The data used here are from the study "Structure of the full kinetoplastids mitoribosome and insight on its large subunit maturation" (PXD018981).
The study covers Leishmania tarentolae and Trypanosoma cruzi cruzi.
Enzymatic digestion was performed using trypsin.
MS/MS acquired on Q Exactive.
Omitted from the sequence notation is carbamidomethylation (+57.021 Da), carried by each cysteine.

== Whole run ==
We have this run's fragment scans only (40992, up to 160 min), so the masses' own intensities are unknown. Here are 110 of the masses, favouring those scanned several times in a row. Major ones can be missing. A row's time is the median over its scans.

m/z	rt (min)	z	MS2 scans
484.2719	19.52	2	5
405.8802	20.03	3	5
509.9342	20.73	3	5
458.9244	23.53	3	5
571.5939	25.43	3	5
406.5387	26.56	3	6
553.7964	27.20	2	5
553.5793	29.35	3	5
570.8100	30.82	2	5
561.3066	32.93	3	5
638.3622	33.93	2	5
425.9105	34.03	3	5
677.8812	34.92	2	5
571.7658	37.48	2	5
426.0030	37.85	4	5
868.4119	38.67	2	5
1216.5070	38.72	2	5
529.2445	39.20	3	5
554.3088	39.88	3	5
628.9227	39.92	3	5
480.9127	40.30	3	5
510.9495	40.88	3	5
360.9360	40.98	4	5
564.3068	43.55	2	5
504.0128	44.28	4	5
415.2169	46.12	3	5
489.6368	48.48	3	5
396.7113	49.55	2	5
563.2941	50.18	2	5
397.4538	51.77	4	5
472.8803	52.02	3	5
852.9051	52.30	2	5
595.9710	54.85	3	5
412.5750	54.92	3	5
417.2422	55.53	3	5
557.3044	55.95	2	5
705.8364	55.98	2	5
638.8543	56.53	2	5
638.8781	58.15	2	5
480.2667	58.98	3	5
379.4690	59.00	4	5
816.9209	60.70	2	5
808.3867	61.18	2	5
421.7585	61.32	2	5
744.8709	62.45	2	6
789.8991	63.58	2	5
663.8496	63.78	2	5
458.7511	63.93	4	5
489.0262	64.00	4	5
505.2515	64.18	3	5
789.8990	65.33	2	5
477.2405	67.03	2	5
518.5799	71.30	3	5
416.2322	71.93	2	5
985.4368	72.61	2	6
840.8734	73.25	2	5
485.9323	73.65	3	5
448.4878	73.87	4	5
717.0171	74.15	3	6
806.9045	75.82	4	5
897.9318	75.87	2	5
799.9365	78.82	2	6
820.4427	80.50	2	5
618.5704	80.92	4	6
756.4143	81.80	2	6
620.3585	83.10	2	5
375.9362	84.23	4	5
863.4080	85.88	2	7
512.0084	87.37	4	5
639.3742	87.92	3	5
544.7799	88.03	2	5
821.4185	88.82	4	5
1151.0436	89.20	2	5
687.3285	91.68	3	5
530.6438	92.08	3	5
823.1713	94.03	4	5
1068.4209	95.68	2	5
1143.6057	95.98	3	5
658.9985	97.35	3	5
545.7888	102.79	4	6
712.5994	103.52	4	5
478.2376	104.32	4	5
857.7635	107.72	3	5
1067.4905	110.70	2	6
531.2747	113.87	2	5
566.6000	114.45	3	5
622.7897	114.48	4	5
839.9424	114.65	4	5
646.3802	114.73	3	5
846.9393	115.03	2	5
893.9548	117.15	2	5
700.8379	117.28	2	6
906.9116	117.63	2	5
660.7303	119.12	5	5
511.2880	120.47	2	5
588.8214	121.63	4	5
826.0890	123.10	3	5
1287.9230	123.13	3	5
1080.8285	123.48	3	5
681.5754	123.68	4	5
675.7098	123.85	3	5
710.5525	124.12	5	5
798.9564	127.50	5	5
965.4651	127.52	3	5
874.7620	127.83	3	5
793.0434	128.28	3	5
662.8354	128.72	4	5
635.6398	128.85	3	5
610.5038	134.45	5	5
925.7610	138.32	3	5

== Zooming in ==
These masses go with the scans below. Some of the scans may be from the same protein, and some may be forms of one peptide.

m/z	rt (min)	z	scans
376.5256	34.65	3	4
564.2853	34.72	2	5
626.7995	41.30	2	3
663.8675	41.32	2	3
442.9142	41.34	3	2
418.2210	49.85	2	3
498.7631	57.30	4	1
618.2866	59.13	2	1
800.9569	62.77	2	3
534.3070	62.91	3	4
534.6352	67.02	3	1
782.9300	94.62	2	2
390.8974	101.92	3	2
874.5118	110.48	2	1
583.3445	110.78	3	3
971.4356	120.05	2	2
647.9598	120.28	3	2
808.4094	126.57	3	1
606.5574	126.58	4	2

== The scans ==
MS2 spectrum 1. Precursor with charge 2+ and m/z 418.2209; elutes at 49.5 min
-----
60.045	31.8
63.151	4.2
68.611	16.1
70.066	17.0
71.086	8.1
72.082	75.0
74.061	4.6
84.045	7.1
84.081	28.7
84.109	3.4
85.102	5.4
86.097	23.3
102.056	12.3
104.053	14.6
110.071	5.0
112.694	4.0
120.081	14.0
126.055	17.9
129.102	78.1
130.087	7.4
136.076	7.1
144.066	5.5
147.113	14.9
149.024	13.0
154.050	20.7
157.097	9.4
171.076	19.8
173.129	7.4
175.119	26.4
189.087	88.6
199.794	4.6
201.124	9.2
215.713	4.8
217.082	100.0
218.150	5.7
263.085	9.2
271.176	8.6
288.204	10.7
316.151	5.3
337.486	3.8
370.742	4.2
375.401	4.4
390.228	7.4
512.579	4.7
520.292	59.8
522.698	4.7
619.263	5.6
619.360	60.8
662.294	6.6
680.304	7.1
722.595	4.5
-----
Candidates:
1. SEVTMIR | 30%
2. SEVTMLR | 30%
3. something unlisted | 40%
The sequence fits with Ile and with Leu.
From: Uncharacterized protein (LtaPh_2007100, A0A640KFB2), if the peptide is right
Ions assigned for the first candidate: 217.082 (b2) | 189.087 (a2) | 72.082 (Imm-V) | 619.360 (y5) | 520.292 (y4) | 60.045 (a1) | 175.119 (y1) | 86.097 (Imm-L/I) | 104.053 (Imm-M) | 102.056 (Imm-E) | 288.204 (y2) | 201.124 (int VT) | 271.176 (y2-NH3) | 173.129 (int VT-CO) | 84.045 (Imm-E-H2O) | 316.151 (b3) | 74.061 (Imm-T)

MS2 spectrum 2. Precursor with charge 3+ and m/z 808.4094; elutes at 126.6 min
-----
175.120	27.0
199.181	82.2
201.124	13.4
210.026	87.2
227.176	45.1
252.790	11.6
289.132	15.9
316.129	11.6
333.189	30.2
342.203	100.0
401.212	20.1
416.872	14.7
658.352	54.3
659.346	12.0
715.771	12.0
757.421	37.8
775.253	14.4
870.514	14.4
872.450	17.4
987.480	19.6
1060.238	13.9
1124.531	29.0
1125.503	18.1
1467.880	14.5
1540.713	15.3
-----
Candidates:
1. LLDLWELCKQHDDVPLDSAR | 99%
From: Uncharacterized protein (LtaPh_2007100, A0A640KFB2)
Ions assigned: 342.203 (b3) | 199.181 (a2) | 658.352 (y6) | 227.176 (b2) | 757.421 (y7) | 333.189 (y3) | 1124.531 (y10) | 175.120 (y1) | 987.480 (y9) | 872.450 (y8) | 289.132 (int CK) | 1540.713 (y13) | 316.129 (int WE)

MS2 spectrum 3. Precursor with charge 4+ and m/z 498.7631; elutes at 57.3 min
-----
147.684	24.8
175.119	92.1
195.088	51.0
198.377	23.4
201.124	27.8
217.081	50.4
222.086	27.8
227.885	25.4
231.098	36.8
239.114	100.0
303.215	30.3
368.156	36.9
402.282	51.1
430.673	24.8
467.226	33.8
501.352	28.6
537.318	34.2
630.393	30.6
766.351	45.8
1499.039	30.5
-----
Candidates:
1. THEVQQMVRHDEVVKR isolated at M+1 | 99%
From: Uncharacterized protein (LtaPh_2007100, A0A640KFB2)
Ions assigned: 239.114 (b2) | 175.119 (y1) | 402.282 (y3) | 368.156 (b3) | 467.226 (b4) | 630.393 (y5) | 303.215 (y2) | 501.352 (y4)

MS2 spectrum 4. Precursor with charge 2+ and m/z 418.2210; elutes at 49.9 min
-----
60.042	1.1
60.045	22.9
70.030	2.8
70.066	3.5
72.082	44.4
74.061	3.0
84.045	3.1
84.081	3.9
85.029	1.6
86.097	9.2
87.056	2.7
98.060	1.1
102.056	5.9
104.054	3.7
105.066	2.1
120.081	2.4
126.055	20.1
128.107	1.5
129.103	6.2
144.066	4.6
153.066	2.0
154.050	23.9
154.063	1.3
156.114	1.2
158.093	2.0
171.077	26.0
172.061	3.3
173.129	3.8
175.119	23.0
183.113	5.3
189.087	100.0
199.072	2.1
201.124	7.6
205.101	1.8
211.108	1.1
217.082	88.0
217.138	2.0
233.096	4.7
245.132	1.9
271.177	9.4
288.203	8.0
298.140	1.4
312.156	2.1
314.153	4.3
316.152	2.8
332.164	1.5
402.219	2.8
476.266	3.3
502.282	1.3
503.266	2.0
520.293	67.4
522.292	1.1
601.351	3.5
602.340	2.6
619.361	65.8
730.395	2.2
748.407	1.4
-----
Candidates:
1. SEVTMIR | 50%
2. SEVTMLR | 50%
The sequence fits with Ile and with Leu.
From: Uncharacterized protein (LtaPh_2007100, A0A640KFB2)
Ions assigned for the first candidate: 189.087 (a2) | 217.082 (b2) | 520.293 (y4) | 619.361 (y5) | 72.082 (Imm-V) | 175.119 (y1) | 60.045 (a1) | 271.177 (y2-NH3) | 86.097 (Imm-L/I) | 288.203 (y2) | 201.124 (int VT) | 102.056 (Imm-E) | 183.113 (int VT-H2O) | 233.096 (int TM) | 314.153 (int VTM-H2O) | 173.129 (int VT-CO) | 104.054 (Imm-M) | 601.351 (y5-H2O) | 84.045 (Imm-E-H2O) | 74.061 (Imm-T) | 402.219 (y3-NH3) | 316.152 (b3) | 602.340 (y5-NH3) | 730.395 (y6-H2O) | 199.072 (b2-H2O) | 503.266 (y4-NH3) | 158.093 (y1-NH3) | 217.138 (int MI-CO) | 245.132 (int MI) | 205.101 (int TM-CO) | 332.164 (int VTM) | 748.407 (y6) | 298.140 (b3-H2O) | 502.282 (y4-H2O)

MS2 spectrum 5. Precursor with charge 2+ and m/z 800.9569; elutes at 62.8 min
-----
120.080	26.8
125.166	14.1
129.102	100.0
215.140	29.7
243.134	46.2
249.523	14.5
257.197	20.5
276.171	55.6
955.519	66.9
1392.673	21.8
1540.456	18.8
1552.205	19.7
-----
Candidates:
1. ELFKKPLEQNNIK | 60%
2. something unlisted | 40%
From: Uncharacterized protein (LtaPh_2007100, A0A640KFB2), if the peptide is right
Ions assigned: 129.102 (y1-H2O) | 955.519 (y8) | 243.134 (b2) | 215.140 (a2) | 120.080 (Imm-F)

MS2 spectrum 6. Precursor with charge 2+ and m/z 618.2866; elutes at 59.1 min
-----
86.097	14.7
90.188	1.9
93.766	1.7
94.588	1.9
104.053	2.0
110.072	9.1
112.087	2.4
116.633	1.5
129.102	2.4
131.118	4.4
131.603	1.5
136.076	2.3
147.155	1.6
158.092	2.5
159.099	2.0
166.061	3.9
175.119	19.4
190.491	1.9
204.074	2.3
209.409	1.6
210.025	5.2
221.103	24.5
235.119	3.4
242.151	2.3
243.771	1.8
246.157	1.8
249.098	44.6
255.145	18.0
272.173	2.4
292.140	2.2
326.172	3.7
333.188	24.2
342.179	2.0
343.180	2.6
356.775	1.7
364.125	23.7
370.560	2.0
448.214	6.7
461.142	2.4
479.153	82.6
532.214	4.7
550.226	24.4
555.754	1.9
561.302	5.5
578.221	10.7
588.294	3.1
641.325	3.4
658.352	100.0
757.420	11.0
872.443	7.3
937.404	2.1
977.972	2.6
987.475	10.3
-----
Compared with scan 2, this peptide measures about 1187.65 Da lighter. Recurring here: that scan's y1, y3, y6, y7, y8 and y9.
Candidates:
1. (-17.03)-QHDDVPLDSAR | 99%
From: Uncharacterized protein (LtaPh_2007100, A0A640KFB2)
Ions assigned: 658.352 (y6) | 479.153 (b4) | 249.098 (b2) | 221.103 (a2) | 550.226 (a5) | 333.188 (y3) | 364.125 (b3) | 175.119 (y1) | 86.097 (Imm-L/I) | 757.420 (y7) | 578.221 (b5) | 987.475 (y9) | 110.072 (Imm-H) | 872.443 (y8) | 448.214 (y4) | 561.302 (y5) | 326.172 (int PLD) | 641.325 (y6-NH3) | 158.092 (y1-NH3) | 461.142 (b4-H2O) | 112.087 (Imm-R-NH3) | 246.157 (y2)

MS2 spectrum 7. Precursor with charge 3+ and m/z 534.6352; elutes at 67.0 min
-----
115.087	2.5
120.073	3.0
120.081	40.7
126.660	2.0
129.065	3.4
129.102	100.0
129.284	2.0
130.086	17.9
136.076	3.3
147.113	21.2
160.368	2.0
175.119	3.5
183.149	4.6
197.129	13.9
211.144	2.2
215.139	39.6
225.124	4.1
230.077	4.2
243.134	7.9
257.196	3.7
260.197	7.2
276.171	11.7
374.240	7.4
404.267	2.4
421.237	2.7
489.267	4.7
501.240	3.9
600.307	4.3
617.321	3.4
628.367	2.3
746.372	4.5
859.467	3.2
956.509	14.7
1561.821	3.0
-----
Candidates:
1. ELFKKPLEQN(+0.98)NIK | 95%
2. ELFKKPLEQNN(+0.98)IK | 5%
The doubt is over which residue is modified.
From: Uncharacterized protein (LtaPh_2007100, A0A640KFB2)
Ions assigned for the first candidate: 129.102 (y1-H2O) | 120.081 (Imm-F) | 215.139 (a2) | 147.113 (y1) | 130.086 (y1-NH3) | 956.509 (y8) | 276.171 (int FK) | 243.134 (b2) | 374.240 (y3) | 260.197 (y2) | 489.267 (y4) | 183.149 (int PL-CO) | 746.372 (y6) | 230.077 (int N(+0.98)N) | 225.124 (b2-H2O) | 257.196 (int KK) | 617.321 (y5) | 404.267 (int FKK) | 211.144 (int PL)

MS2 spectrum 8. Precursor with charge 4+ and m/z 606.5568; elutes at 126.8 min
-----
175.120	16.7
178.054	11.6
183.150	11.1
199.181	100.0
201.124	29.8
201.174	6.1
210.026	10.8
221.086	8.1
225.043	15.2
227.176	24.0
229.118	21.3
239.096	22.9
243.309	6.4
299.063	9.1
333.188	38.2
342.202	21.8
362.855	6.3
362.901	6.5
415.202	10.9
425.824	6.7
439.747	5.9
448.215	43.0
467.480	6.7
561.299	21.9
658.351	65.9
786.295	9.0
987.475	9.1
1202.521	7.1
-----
The same neutral mass as scan 2, at another charge and at about the same time. The peaks in common include scan 2's b2, b3, y1, y3, y6 and y9.
Candidates:
1. LLDLWELCKQHDDVPLDSAR | 90%
From: Uncharacterized protein (LtaPh_2007100, A0A640KFB2)
Ions assigned: 199.181 (a2) | 658.351 (y6) | 448.215 (y4) | 333.188 (y3) | 201.124 (int LD-CO) | 227.176 (b2) | 561.299 (y5) | 342.202 (b3) | 229.118 (int LD) | 175.120 (y1) | 987.475 (y9)

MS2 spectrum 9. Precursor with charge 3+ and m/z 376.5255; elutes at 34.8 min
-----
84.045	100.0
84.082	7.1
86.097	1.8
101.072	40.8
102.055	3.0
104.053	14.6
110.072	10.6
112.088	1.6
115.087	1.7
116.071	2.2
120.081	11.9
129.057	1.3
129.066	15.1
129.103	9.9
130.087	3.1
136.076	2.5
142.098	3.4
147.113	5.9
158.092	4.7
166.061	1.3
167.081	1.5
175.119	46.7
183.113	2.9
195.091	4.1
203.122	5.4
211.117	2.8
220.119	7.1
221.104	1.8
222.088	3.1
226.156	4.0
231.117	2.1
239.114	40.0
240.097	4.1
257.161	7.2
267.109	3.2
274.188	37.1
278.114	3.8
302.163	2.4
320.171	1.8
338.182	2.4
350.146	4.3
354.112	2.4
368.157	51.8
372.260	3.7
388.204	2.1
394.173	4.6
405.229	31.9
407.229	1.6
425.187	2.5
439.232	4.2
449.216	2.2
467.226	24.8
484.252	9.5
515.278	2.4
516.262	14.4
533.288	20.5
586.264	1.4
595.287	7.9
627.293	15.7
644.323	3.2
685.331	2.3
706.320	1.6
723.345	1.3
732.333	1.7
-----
Candidates:
1. THEVQQMVR | 99%
From: Uncharacterized protein (LtaPh_2007100, A0A640KFB2)
Ions assigned: 84.045 (Imm-E-H2O) | 368.157 (b3) | 175.119 (y1) | 101.072 (Imm-Q) | 239.114 (b2) | 274.188 (y2) | 405.229 (y3) | 467.226 (b4) | 533.288 (y4) | 104.053 (Imm-M) | 516.262 (y4-NH3) | 110.072 (Imm-H) | 595.287 (b5) | 257.161 (y2-NH3) | 203.122 (int MV-CO) | 158.092 (y1-NH3) | 350.146 (b3-H2O) | 439.232 (a4) | 644.323 (y5-NH3) | 267.109 (int HE) | 102.055 (Imm-E) | 211.117 (a2) | 515.278 (y4-H2O) | 449.216 (b4-H2O) | 231.117 (int MV) | 388.204 (y3-NH3) | 221.104 (b2-H2O) | 112.088 (Imm-R-NH3) | 706.320 (b6-NH3) | 723.345 (b6)

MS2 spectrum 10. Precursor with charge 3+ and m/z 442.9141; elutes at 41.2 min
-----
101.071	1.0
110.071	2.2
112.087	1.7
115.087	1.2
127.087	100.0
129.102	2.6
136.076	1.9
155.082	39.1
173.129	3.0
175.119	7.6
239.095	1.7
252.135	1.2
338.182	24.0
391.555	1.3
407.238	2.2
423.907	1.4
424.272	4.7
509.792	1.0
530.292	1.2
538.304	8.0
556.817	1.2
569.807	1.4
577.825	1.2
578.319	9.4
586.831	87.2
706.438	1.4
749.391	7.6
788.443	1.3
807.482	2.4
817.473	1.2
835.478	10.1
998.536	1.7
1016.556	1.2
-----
Candidates:
1. GPPGLRPGKEYR | 99%
From: Uncharacterized protein (LtaPh_2007100, A0A640KFB2)
Ions assigned: 127.087 (a2) | 586.831 (y10++) | 155.082 (b2) | 338.182 (y2) | 578.319 (y10-NH3++) | 538.304 (y9++) | 749.391 (y6) | 175.119 (y1) | 136.076 (Imm-Y) | 112.087 (Imm-R-NH3) | 423.907 (y11+++) | 391.555 (y10+++) | 252.135 (b3) | 577.825 (y10-H2O++) | 509.792 (y8++)

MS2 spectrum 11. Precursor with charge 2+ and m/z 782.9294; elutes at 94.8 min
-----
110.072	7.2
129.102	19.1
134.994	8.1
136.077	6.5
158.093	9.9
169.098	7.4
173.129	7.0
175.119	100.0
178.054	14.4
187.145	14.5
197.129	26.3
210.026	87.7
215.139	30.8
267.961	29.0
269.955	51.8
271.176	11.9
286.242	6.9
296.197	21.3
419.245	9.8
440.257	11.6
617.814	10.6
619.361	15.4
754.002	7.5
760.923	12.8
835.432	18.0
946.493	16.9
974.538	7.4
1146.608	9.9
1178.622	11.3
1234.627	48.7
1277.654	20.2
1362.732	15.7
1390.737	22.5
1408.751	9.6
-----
Candidates:
1. LTVPYRSEVTMIR | 99%
From: Uncharacterized protein (LtaPh_2007100, A0A640KFB2)
Ions assigned: 175.119 (y1) | 1234.627 (y10-NH3) | 215.139 (b2) | 197.129 (b2-H2O) | 1390.737 (b12) | 296.197 (b3-H2O) | 1277.654 (b11) | 835.432 (y7) | 946.493 (b8) | 619.361 (y5) | 187.145 (a2) | 271.176 (y2-NH3) | 617.814 (y10-NH3++) | 158.093 (y1-NH3) | 1146.608 (b10) | 419.245 (y3) | 136.077 (Imm-Y)

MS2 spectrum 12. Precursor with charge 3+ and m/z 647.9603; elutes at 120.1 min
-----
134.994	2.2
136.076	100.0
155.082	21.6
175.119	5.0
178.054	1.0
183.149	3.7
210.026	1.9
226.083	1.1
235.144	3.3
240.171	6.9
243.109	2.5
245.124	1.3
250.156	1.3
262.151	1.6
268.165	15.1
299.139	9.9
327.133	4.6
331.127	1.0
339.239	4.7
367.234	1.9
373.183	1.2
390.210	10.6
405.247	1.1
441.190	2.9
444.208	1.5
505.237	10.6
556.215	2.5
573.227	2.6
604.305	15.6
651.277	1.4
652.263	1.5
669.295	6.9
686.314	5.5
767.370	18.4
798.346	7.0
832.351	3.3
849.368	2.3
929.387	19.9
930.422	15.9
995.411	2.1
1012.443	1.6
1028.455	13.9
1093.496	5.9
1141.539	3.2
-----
Candidates:
1. NQTDNLYYYYVDQSR | 99%
From: Uncharacterized protein (LtaPh_2007100, A0A640KFB2)
Ions assigned: 136.076 (Imm-Y) | 767.370 (y6) | 604.305 (y5) | 505.237 (y4) | 390.210 (y3) | 1093.496 (y8) | 686.314 (b6) | 175.119 (y1) | 327.133 (b3-NH3) | 832.351 (b7-NH3) | 573.227 (b5) | 243.109 (b2) | 849.368 (b7) | 995.411 (b8-NH3) | 1012.443 (b8) | 262.151 (y2) | 444.208 (int TDNL) | 245.124 (y2-NH3) | 373.183 (y3-NH3) | 226.083 (b2-NH3) | 331.127 (int TDN)

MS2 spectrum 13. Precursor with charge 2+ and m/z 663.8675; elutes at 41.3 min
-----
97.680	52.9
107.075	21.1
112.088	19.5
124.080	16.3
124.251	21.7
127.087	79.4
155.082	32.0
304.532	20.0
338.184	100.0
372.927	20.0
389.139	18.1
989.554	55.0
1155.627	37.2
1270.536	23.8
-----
Candidates:
1. GPPGLRPGKEYR | 60%
2. something unlisted | 40%
From: Uncharacterized protein (LtaPh_2007100, A0A640KFB2), if the peptide is right
Ions assigned: 338.184 (y2) | 127.087 (a2) | 989.554 (b10) | 1155.627 (y10-NH3) | 155.082 (b2) | 112.088 (Imm-R-NH3)

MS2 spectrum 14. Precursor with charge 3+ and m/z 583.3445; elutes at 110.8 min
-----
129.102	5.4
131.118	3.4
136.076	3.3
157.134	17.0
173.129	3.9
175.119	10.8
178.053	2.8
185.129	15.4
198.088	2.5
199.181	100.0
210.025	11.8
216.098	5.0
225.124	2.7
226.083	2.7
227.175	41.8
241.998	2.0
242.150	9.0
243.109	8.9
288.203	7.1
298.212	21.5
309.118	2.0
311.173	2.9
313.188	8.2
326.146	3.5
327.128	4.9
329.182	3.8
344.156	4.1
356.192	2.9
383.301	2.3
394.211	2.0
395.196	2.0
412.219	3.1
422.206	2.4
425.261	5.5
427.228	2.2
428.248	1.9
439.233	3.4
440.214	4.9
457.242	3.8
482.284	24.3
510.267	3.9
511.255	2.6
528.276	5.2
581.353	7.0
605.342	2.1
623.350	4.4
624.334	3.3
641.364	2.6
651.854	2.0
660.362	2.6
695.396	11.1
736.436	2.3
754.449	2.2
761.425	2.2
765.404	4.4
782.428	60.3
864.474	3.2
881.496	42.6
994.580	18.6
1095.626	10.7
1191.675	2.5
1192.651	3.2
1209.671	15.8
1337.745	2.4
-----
Candidates:
1. IIALQNTLVSNVGHIR | 99%
From: Uncharacterized protein (LtaPh_2007100, A0A640KFB2)
Ions assigned: 199.181 (a2) | 782.428 (y7) | 881.496 (y8) | 227.175 (b2) | 482.284 (y4) | 298.212 (b3) | 994.580 (y9) | 157.134 (int IA-CO) | 1209.671 (y11) | 185.129 (int IA) | 695.396 (y6) | 175.119 (y1) | 1095.626 (y10) | 242.150 (int LQ) | 243.109 (int QN) | 313.188 (int ALQ) | 288.203 (y2) | 581.353 (y5) | 425.261 (y3) | 216.098 (int NT) | 765.404 (y7-NH3) | 344.156 (int QNT) | 457.242 (int LQNT) | 329.182 (int NTL) | 326.146 (int QNT-H2O) | 1192.651 (y11-NH3) | 864.474 (y8-NH3) | 356.192 (int LQN) | 311.173 (int NTL-H2O) | 660.362 (y12-H2O++) | 198.088 (int NT-H2O) | 736.436 (b7-H2O) | 754.449 (b7) | 427.228 (int ALQN) | 761.425 (y14++) | 605.342 (y11++) | 428.248 (int NTLV)

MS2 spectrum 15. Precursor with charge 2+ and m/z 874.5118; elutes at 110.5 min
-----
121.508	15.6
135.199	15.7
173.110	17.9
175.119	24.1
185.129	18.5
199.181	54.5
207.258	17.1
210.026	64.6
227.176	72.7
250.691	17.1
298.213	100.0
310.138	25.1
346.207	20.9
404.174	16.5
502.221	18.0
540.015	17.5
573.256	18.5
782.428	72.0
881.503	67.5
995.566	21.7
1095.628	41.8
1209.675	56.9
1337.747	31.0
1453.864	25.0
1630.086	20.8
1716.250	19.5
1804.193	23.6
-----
The same neutral mass as scan 14, in a different charge state and at about the same time. Shared peaks include scan 14's b2, b3, y1, y7, y8, y10 and y11.
Candidates:
1. IIALQNTLVSNVGHIR | 99%
From: Uncharacterized protein (LtaPh_2007100, A0A640KFB2)
Ions assigned: 298.213 (b3) | 227.176 (b2) | 782.428 (y7) | 881.503 (y8) | 1209.675 (y11) | 199.181 (a2) | 1095.628 (y10) | 175.119 (y1) | 185.129 (int IA)

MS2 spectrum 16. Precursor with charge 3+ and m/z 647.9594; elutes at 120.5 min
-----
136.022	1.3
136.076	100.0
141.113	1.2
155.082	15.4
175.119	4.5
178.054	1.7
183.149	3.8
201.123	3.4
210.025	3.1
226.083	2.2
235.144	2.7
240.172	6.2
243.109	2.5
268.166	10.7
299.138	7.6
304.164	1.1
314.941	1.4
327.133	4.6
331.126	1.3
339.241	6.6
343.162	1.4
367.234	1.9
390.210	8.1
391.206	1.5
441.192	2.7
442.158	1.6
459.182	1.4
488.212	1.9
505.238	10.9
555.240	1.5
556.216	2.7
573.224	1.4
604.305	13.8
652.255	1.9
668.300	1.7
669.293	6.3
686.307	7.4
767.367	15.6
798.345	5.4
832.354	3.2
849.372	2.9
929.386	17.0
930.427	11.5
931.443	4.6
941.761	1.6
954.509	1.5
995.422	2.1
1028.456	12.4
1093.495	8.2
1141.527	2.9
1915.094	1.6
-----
Same precursor as scan 12 and at about the same time. The peaks in common include that scan's b6, b7, y1, y3, y4, y5, y6 and y8.
Candidates:
1. NQTDNLYYYYVDQSR | 99%
From: Uncharacterized protein (LtaPh_2007100, A0A640KFB2)
Ions assigned: 136.076 (Imm-Y) | 767.367 (y6) | 604.305 (y5) | 930.427 (y7) | 505.238 (y4) | 1093.495 (y8) | 390.210 (y3) | 686.307 (b6) | 669.293 (b6-NH3) | 327.133 (b3-NH3) | 175.119 (y1) | 832.354 (b7-NH3) | 849.372 (b7) | 243.109 (b2) | 226.083 (b2-NH3) | 995.422 (b8-NH3) | 488.212 (y4-NH3) | 668.300 (b6-H2O) | 442.158 (b4-NH3) | 459.182 (b4) | 573.224 (b5) | 343.162 (int DNL) | 331.126 (int TDN)

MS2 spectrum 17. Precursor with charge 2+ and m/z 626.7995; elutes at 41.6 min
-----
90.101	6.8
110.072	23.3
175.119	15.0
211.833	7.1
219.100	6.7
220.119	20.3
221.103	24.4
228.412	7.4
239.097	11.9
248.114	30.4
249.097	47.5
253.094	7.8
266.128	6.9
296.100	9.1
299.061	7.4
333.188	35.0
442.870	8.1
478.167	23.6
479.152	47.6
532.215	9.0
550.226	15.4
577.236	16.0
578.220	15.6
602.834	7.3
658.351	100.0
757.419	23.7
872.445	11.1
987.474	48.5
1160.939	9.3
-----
Against scan 6, this peptide measures about 17.03 Da heavier. Recurring here: that scan's y1, y3, y6, y7, y8 and y9. Shifted by that mass: that scan's b2 to 266.128.
Candidates:
1. QHDDVPLDSAR | 99%
From: Uncharacterized protein (LtaPh_2007100, A0A640KFB2)
Ions assigned: 658.351 (y6) | 987.474 (y9) | 479.152 (b4-NH3) | 249.097 (b2-NH3) | 333.188 (y3) | 248.114 (b2-H2O) | 757.419 (y7) | 478.167 (b4-H2O) | 110.072 (Imm-H) | 577.236 (b5-H2O) | 578.220 (b5-NH3) | 175.119 (y1) | 872.445 (y8) | 253.094 (int HD) | 266.128 (b2)

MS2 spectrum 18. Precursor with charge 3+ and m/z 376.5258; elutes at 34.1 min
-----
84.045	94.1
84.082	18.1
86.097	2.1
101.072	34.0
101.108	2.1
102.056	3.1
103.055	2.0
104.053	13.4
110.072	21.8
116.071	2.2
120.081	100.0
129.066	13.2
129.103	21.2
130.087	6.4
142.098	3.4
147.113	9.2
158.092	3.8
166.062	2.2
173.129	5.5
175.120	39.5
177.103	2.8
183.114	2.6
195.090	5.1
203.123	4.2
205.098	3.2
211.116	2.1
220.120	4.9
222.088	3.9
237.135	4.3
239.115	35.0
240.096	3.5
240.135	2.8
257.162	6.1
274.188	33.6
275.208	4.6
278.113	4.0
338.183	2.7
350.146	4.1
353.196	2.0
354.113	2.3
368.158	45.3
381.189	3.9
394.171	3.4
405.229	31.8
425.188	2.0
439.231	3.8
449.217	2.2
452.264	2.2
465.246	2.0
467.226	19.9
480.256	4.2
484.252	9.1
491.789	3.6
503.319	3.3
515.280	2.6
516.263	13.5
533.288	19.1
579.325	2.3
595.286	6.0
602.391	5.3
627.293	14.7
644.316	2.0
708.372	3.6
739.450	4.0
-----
The same precursor as scan 9. The peaks in common include that scan's b2, b3, b4, b5, y1, y2, y3 and y4.
Candidates:
1. THEVQQMVR | 99%
From: Uncharacterized protein (LtaPh_2007100, A0A640KFB2)
Ions assigned: 84.045 (Imm-E-H2O) | 368.158 (b3) | 175.120 (y1) | 239.115 (b2) | 101.072 (Imm-Q) | 274.188 (y2) | 405.229 (y3) | 110.072 (Imm-H) | 467.226 (b4) | 533.288 (y4) | 516.263 (y4-NH3) | 104.053 (Imm-M) | 257.162 (y2-NH3) | 595.286 (b5) | 350.146 (b3-H2O) | 158.092 (y1-NH3) | 439.231 (a4) | 102.056 (Imm-E) | 515.280 (y4-H2O) | 449.217 (b4-H2O) | 211.116 (a2) | 644.316 (y5-NH3)

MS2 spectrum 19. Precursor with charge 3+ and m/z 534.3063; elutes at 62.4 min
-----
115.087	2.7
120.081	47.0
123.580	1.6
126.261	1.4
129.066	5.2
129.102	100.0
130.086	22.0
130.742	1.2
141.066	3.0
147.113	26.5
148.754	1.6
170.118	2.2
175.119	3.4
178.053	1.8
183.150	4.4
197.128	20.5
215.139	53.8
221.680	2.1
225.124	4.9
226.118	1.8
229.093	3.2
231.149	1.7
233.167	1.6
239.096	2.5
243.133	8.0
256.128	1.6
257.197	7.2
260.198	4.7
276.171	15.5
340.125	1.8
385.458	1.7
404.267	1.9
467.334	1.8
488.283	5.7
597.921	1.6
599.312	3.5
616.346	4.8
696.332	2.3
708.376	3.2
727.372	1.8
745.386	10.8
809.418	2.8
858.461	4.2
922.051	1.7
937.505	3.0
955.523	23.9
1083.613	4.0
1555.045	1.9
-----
Relative to scan 7, the neutral mass is about 0.99 Da lighter. Recurring here: scan 7's b2, y1 and y2. Moved by the same mass: that scan's y4 to 488.283, y5 to 616.346, y6 to 745.386, y8 to 955.523.
Candidates:
1. ELFKKPLEQNNIK | 99%
From: Uncharacterized protein (LtaPh_2007100, A0A640KFB2)
Ions assigned: 129.102 (y1-H2O) | 215.139 (a2) | 120.081 (Imm-F) | 147.113 (y1) | 955.523 (y8) | 130.086 (y1-NH3) | 276.171 (int FK) | 745.386 (y6) | 243.133 (b2) | 257.197 (int KK) | 488.283 (y4) | 225.124 (b2-H2O) | 616.346 (y5) | 260.198 (y2) | 858.461 (y7) | 1083.613 (y9) | 599.312 (y5-NH3) | 229.093 (int NN) | 937.505 (y8-H2O) | 696.332 (int PLEQNN) | 404.267 (int FKK) | 467.334 (int KKPL) | 727.372 (y6-H2O)

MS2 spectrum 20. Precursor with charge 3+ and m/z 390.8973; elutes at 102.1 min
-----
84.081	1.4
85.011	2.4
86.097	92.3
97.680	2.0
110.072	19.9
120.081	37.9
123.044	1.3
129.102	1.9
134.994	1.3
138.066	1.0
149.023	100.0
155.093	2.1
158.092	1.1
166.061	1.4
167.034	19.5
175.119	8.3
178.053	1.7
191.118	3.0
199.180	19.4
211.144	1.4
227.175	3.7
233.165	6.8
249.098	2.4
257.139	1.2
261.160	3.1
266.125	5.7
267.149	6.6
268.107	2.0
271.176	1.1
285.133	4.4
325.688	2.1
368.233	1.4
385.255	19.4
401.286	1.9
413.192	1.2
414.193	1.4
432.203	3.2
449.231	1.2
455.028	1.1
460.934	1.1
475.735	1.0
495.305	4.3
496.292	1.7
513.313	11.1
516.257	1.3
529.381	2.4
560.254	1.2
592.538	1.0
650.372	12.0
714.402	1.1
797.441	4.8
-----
Candidates:
1. LLFFHQPIR | 99%
From: Uncharacterized protein (LtaPh_2007100, A0A640KFB2)
Ions assigned: 86.097 (Imm-L/I) | 120.081 (Imm-F) | 110.072 (Imm-H) | 199.180 (a2) | 385.255 (y3) | 650.372 (y5) | 513.313 (y4) | 175.119 (y1) | 233.165 (int LF-CO) | 266.125 (int HQ) | 797.441 (y6) | 285.133 (int FH) | 495.305 (y4-H2O) | 227.175 (b2) | 432.203 (int FFH) | 261.160 (int LF) | 325.688 (y5++) | 496.292 (y4-NH3) | 368.233 (y3-NH3) | 211.144 (int PI) | 257.139 (int FH-CO) | 413.192 (int FHQ) | 158.092 (y1-NH3) | 271.176 (y2-NH3)

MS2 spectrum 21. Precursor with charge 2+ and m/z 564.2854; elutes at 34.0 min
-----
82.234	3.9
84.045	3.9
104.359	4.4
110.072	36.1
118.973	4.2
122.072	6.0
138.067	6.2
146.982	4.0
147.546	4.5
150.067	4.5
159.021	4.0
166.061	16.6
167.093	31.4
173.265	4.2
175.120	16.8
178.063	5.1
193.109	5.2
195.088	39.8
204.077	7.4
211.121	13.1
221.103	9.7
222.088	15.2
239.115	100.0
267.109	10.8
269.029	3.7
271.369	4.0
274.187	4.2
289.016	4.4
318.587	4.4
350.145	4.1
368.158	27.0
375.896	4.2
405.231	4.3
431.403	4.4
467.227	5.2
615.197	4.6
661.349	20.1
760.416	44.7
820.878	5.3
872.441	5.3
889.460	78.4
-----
Same neutral mass as scan 18, in a different charge state and at about the same time. The peaks in common include scan 18's b2, b3, b4, y1, y2 and y3.
Candidates:
1. THEVQQMVR | 99%
From: Uncharacterized protein (LtaPh_2007100, A0A640KFB2)
Ions assigned: 239.115 (b2) | 889.460 (y7) | 760.416 (y6) | 110.072 (Imm-H) | 368.158 (b3) | 661.349 (y5) | 175.120 (y1) | 211.121 (a2) | 267.109 (int HE) | 221.103 (b2-H2O) | 872.441 (y7-NH3) | 467.227 (b4) | 405.231 (y3) | 274.187 (y2) | 350.145 (b3-H2O) | 84.045 (Imm-E-H2O)

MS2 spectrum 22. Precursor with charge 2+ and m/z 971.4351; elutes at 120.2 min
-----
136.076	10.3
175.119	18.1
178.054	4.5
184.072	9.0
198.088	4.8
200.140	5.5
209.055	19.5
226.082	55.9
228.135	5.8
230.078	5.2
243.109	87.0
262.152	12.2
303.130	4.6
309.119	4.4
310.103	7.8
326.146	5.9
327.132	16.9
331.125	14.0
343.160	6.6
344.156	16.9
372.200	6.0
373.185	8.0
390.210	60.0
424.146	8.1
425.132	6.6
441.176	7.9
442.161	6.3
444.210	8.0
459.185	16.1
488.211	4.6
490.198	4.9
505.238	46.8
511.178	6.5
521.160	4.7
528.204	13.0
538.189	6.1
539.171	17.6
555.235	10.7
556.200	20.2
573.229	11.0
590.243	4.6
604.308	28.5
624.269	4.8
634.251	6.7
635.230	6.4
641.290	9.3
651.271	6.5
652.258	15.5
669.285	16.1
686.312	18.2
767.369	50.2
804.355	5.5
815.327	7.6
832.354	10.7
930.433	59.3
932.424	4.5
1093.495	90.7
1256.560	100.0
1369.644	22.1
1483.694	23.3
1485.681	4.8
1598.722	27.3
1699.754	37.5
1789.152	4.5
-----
Same neutral mass as scan 16, in a different charge state and at about the same time. The peaks in common include scan 16's b6, y1, y3, y4, y5, y6, y7 and y8.
Candidates:
1. NQTDNLYYYYVDQSR | 99%
From: Uncharacterized protein (LtaPh_2007100, A0A640KFB2)
Ions assigned: 1256.560 (y9) | 1093.495 (y8) | 243.109 (b2) | 390.210 (y3) | 930.433 (y7) | 226.082 (b2-NH3) | 767.369 (y6) | 505.238 (y4) | 1699.754 (y13) | 604.308 (y5) | 1598.722 (y12) | 1483.694 (y11) | 1369.644 (y10) | 556.200 (b5-NH3) | 686.312 (b6) | 175.119 (y1) | 344.156 (b3) | 327.132 (b3-NH3) | 669.285 (b6-NH3) | 459.185 (b4) | 331.125 (int TDN) | 262.152 (y2) | 573.229 (b5) | 832.354 (b7-NH3) | 136.076 (Imm-Y) | 373.185 (y3-NH3) | 444.210 (int TDNL) | 441.176 (b4-H2O) | 343.160 (int DNL) | 442.161 (b4-NH3) | 372.200 (y3-H2O) | 326.146 (b3-H2O) | 228.135 (int NL) | 200.140 (int NL-CO) | 230.078 (int DN) | 490.198 (int YYY) | 488.211 (y4-NH3)

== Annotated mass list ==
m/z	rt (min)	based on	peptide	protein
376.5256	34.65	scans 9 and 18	THEVQQMVR	Uncharacterized protein (A0A640KFB2)
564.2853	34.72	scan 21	THEVQQMVR	Uncharacterized protein (A0A640KFB2)
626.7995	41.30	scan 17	QHDDVPLDSAR	Uncharacterized protein (A0A640KFB2)
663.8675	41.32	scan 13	GPPGLRPGKEYR (uncertain)	Uncharacterized protein (A0A640KFB2), if the peptide is right
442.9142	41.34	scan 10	GPPGLRPGKEYR	Uncharacterized protein (A0A640KFB2)
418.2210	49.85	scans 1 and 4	SEVTMIR (I or L uncertain)	Uncharacterized protein (A0A640KFB2)
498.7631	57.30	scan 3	THEVQQMVRHDEVVKR isolated at M+1	Uncharacterized protein (A0A640KFB2)
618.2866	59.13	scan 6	(-17.03)-QHDDVPLDSAR	Uncharacterized protein (A0A640KFB2)
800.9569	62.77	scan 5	ELFKKPLEQNNIK (uncertain)	Uncharacterized protein (A0A640KFB2), if the peptide is right
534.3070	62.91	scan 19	ELFKKPLEQNNIK	Uncharacterized protein (A0A640KFB2)
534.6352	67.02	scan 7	ELFKKPLEQN(+0.98)NIK (site uncertain)	Uncharacterized protein (A0A640KFB2)
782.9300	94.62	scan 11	LTVPYRSEVTMIR	Uncharacterized protein (A0A640KFB2)
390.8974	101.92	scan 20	LLFFHQPIR	Uncharacterized protein (A0A640KFB2)
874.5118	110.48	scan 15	IIALQNTLVSNVGHIR	Uncharacterized protein (A0A640KFB2)
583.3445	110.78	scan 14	IIALQNTLVSNVGHIR	Uncharacterized protein (A0A640KFB2)
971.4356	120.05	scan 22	NQTDNLYYYYVDQSR	Uncharacterized protein (A0A640KFB2)
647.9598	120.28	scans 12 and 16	NQTDNLYYYYVDQSR	Uncharacterized protein (A0A640KFB2)
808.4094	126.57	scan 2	LLDLWELCKQHDDVPLDSAR	Uncharacterized protein (A0A640KFB2)
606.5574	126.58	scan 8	LLDLWELCKQHDDVPLDSAR	Uncharacterized protein (A0A640KFB2)

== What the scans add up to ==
- Scans 2, 3, 4, 6, 7, 8, 9, 10, 11, 12, 14, 15, 16, 17, 18, 19, 20, 21 and 22: 11 peptides of Uncharacterized protein (LtaPh_2007100, A0A640KFB2). These scans cover residues 14-38, 51-63, 80-108, 128-158 and 187-202 of its 248 residues. Scans 1, 5 and 13 may belong here too.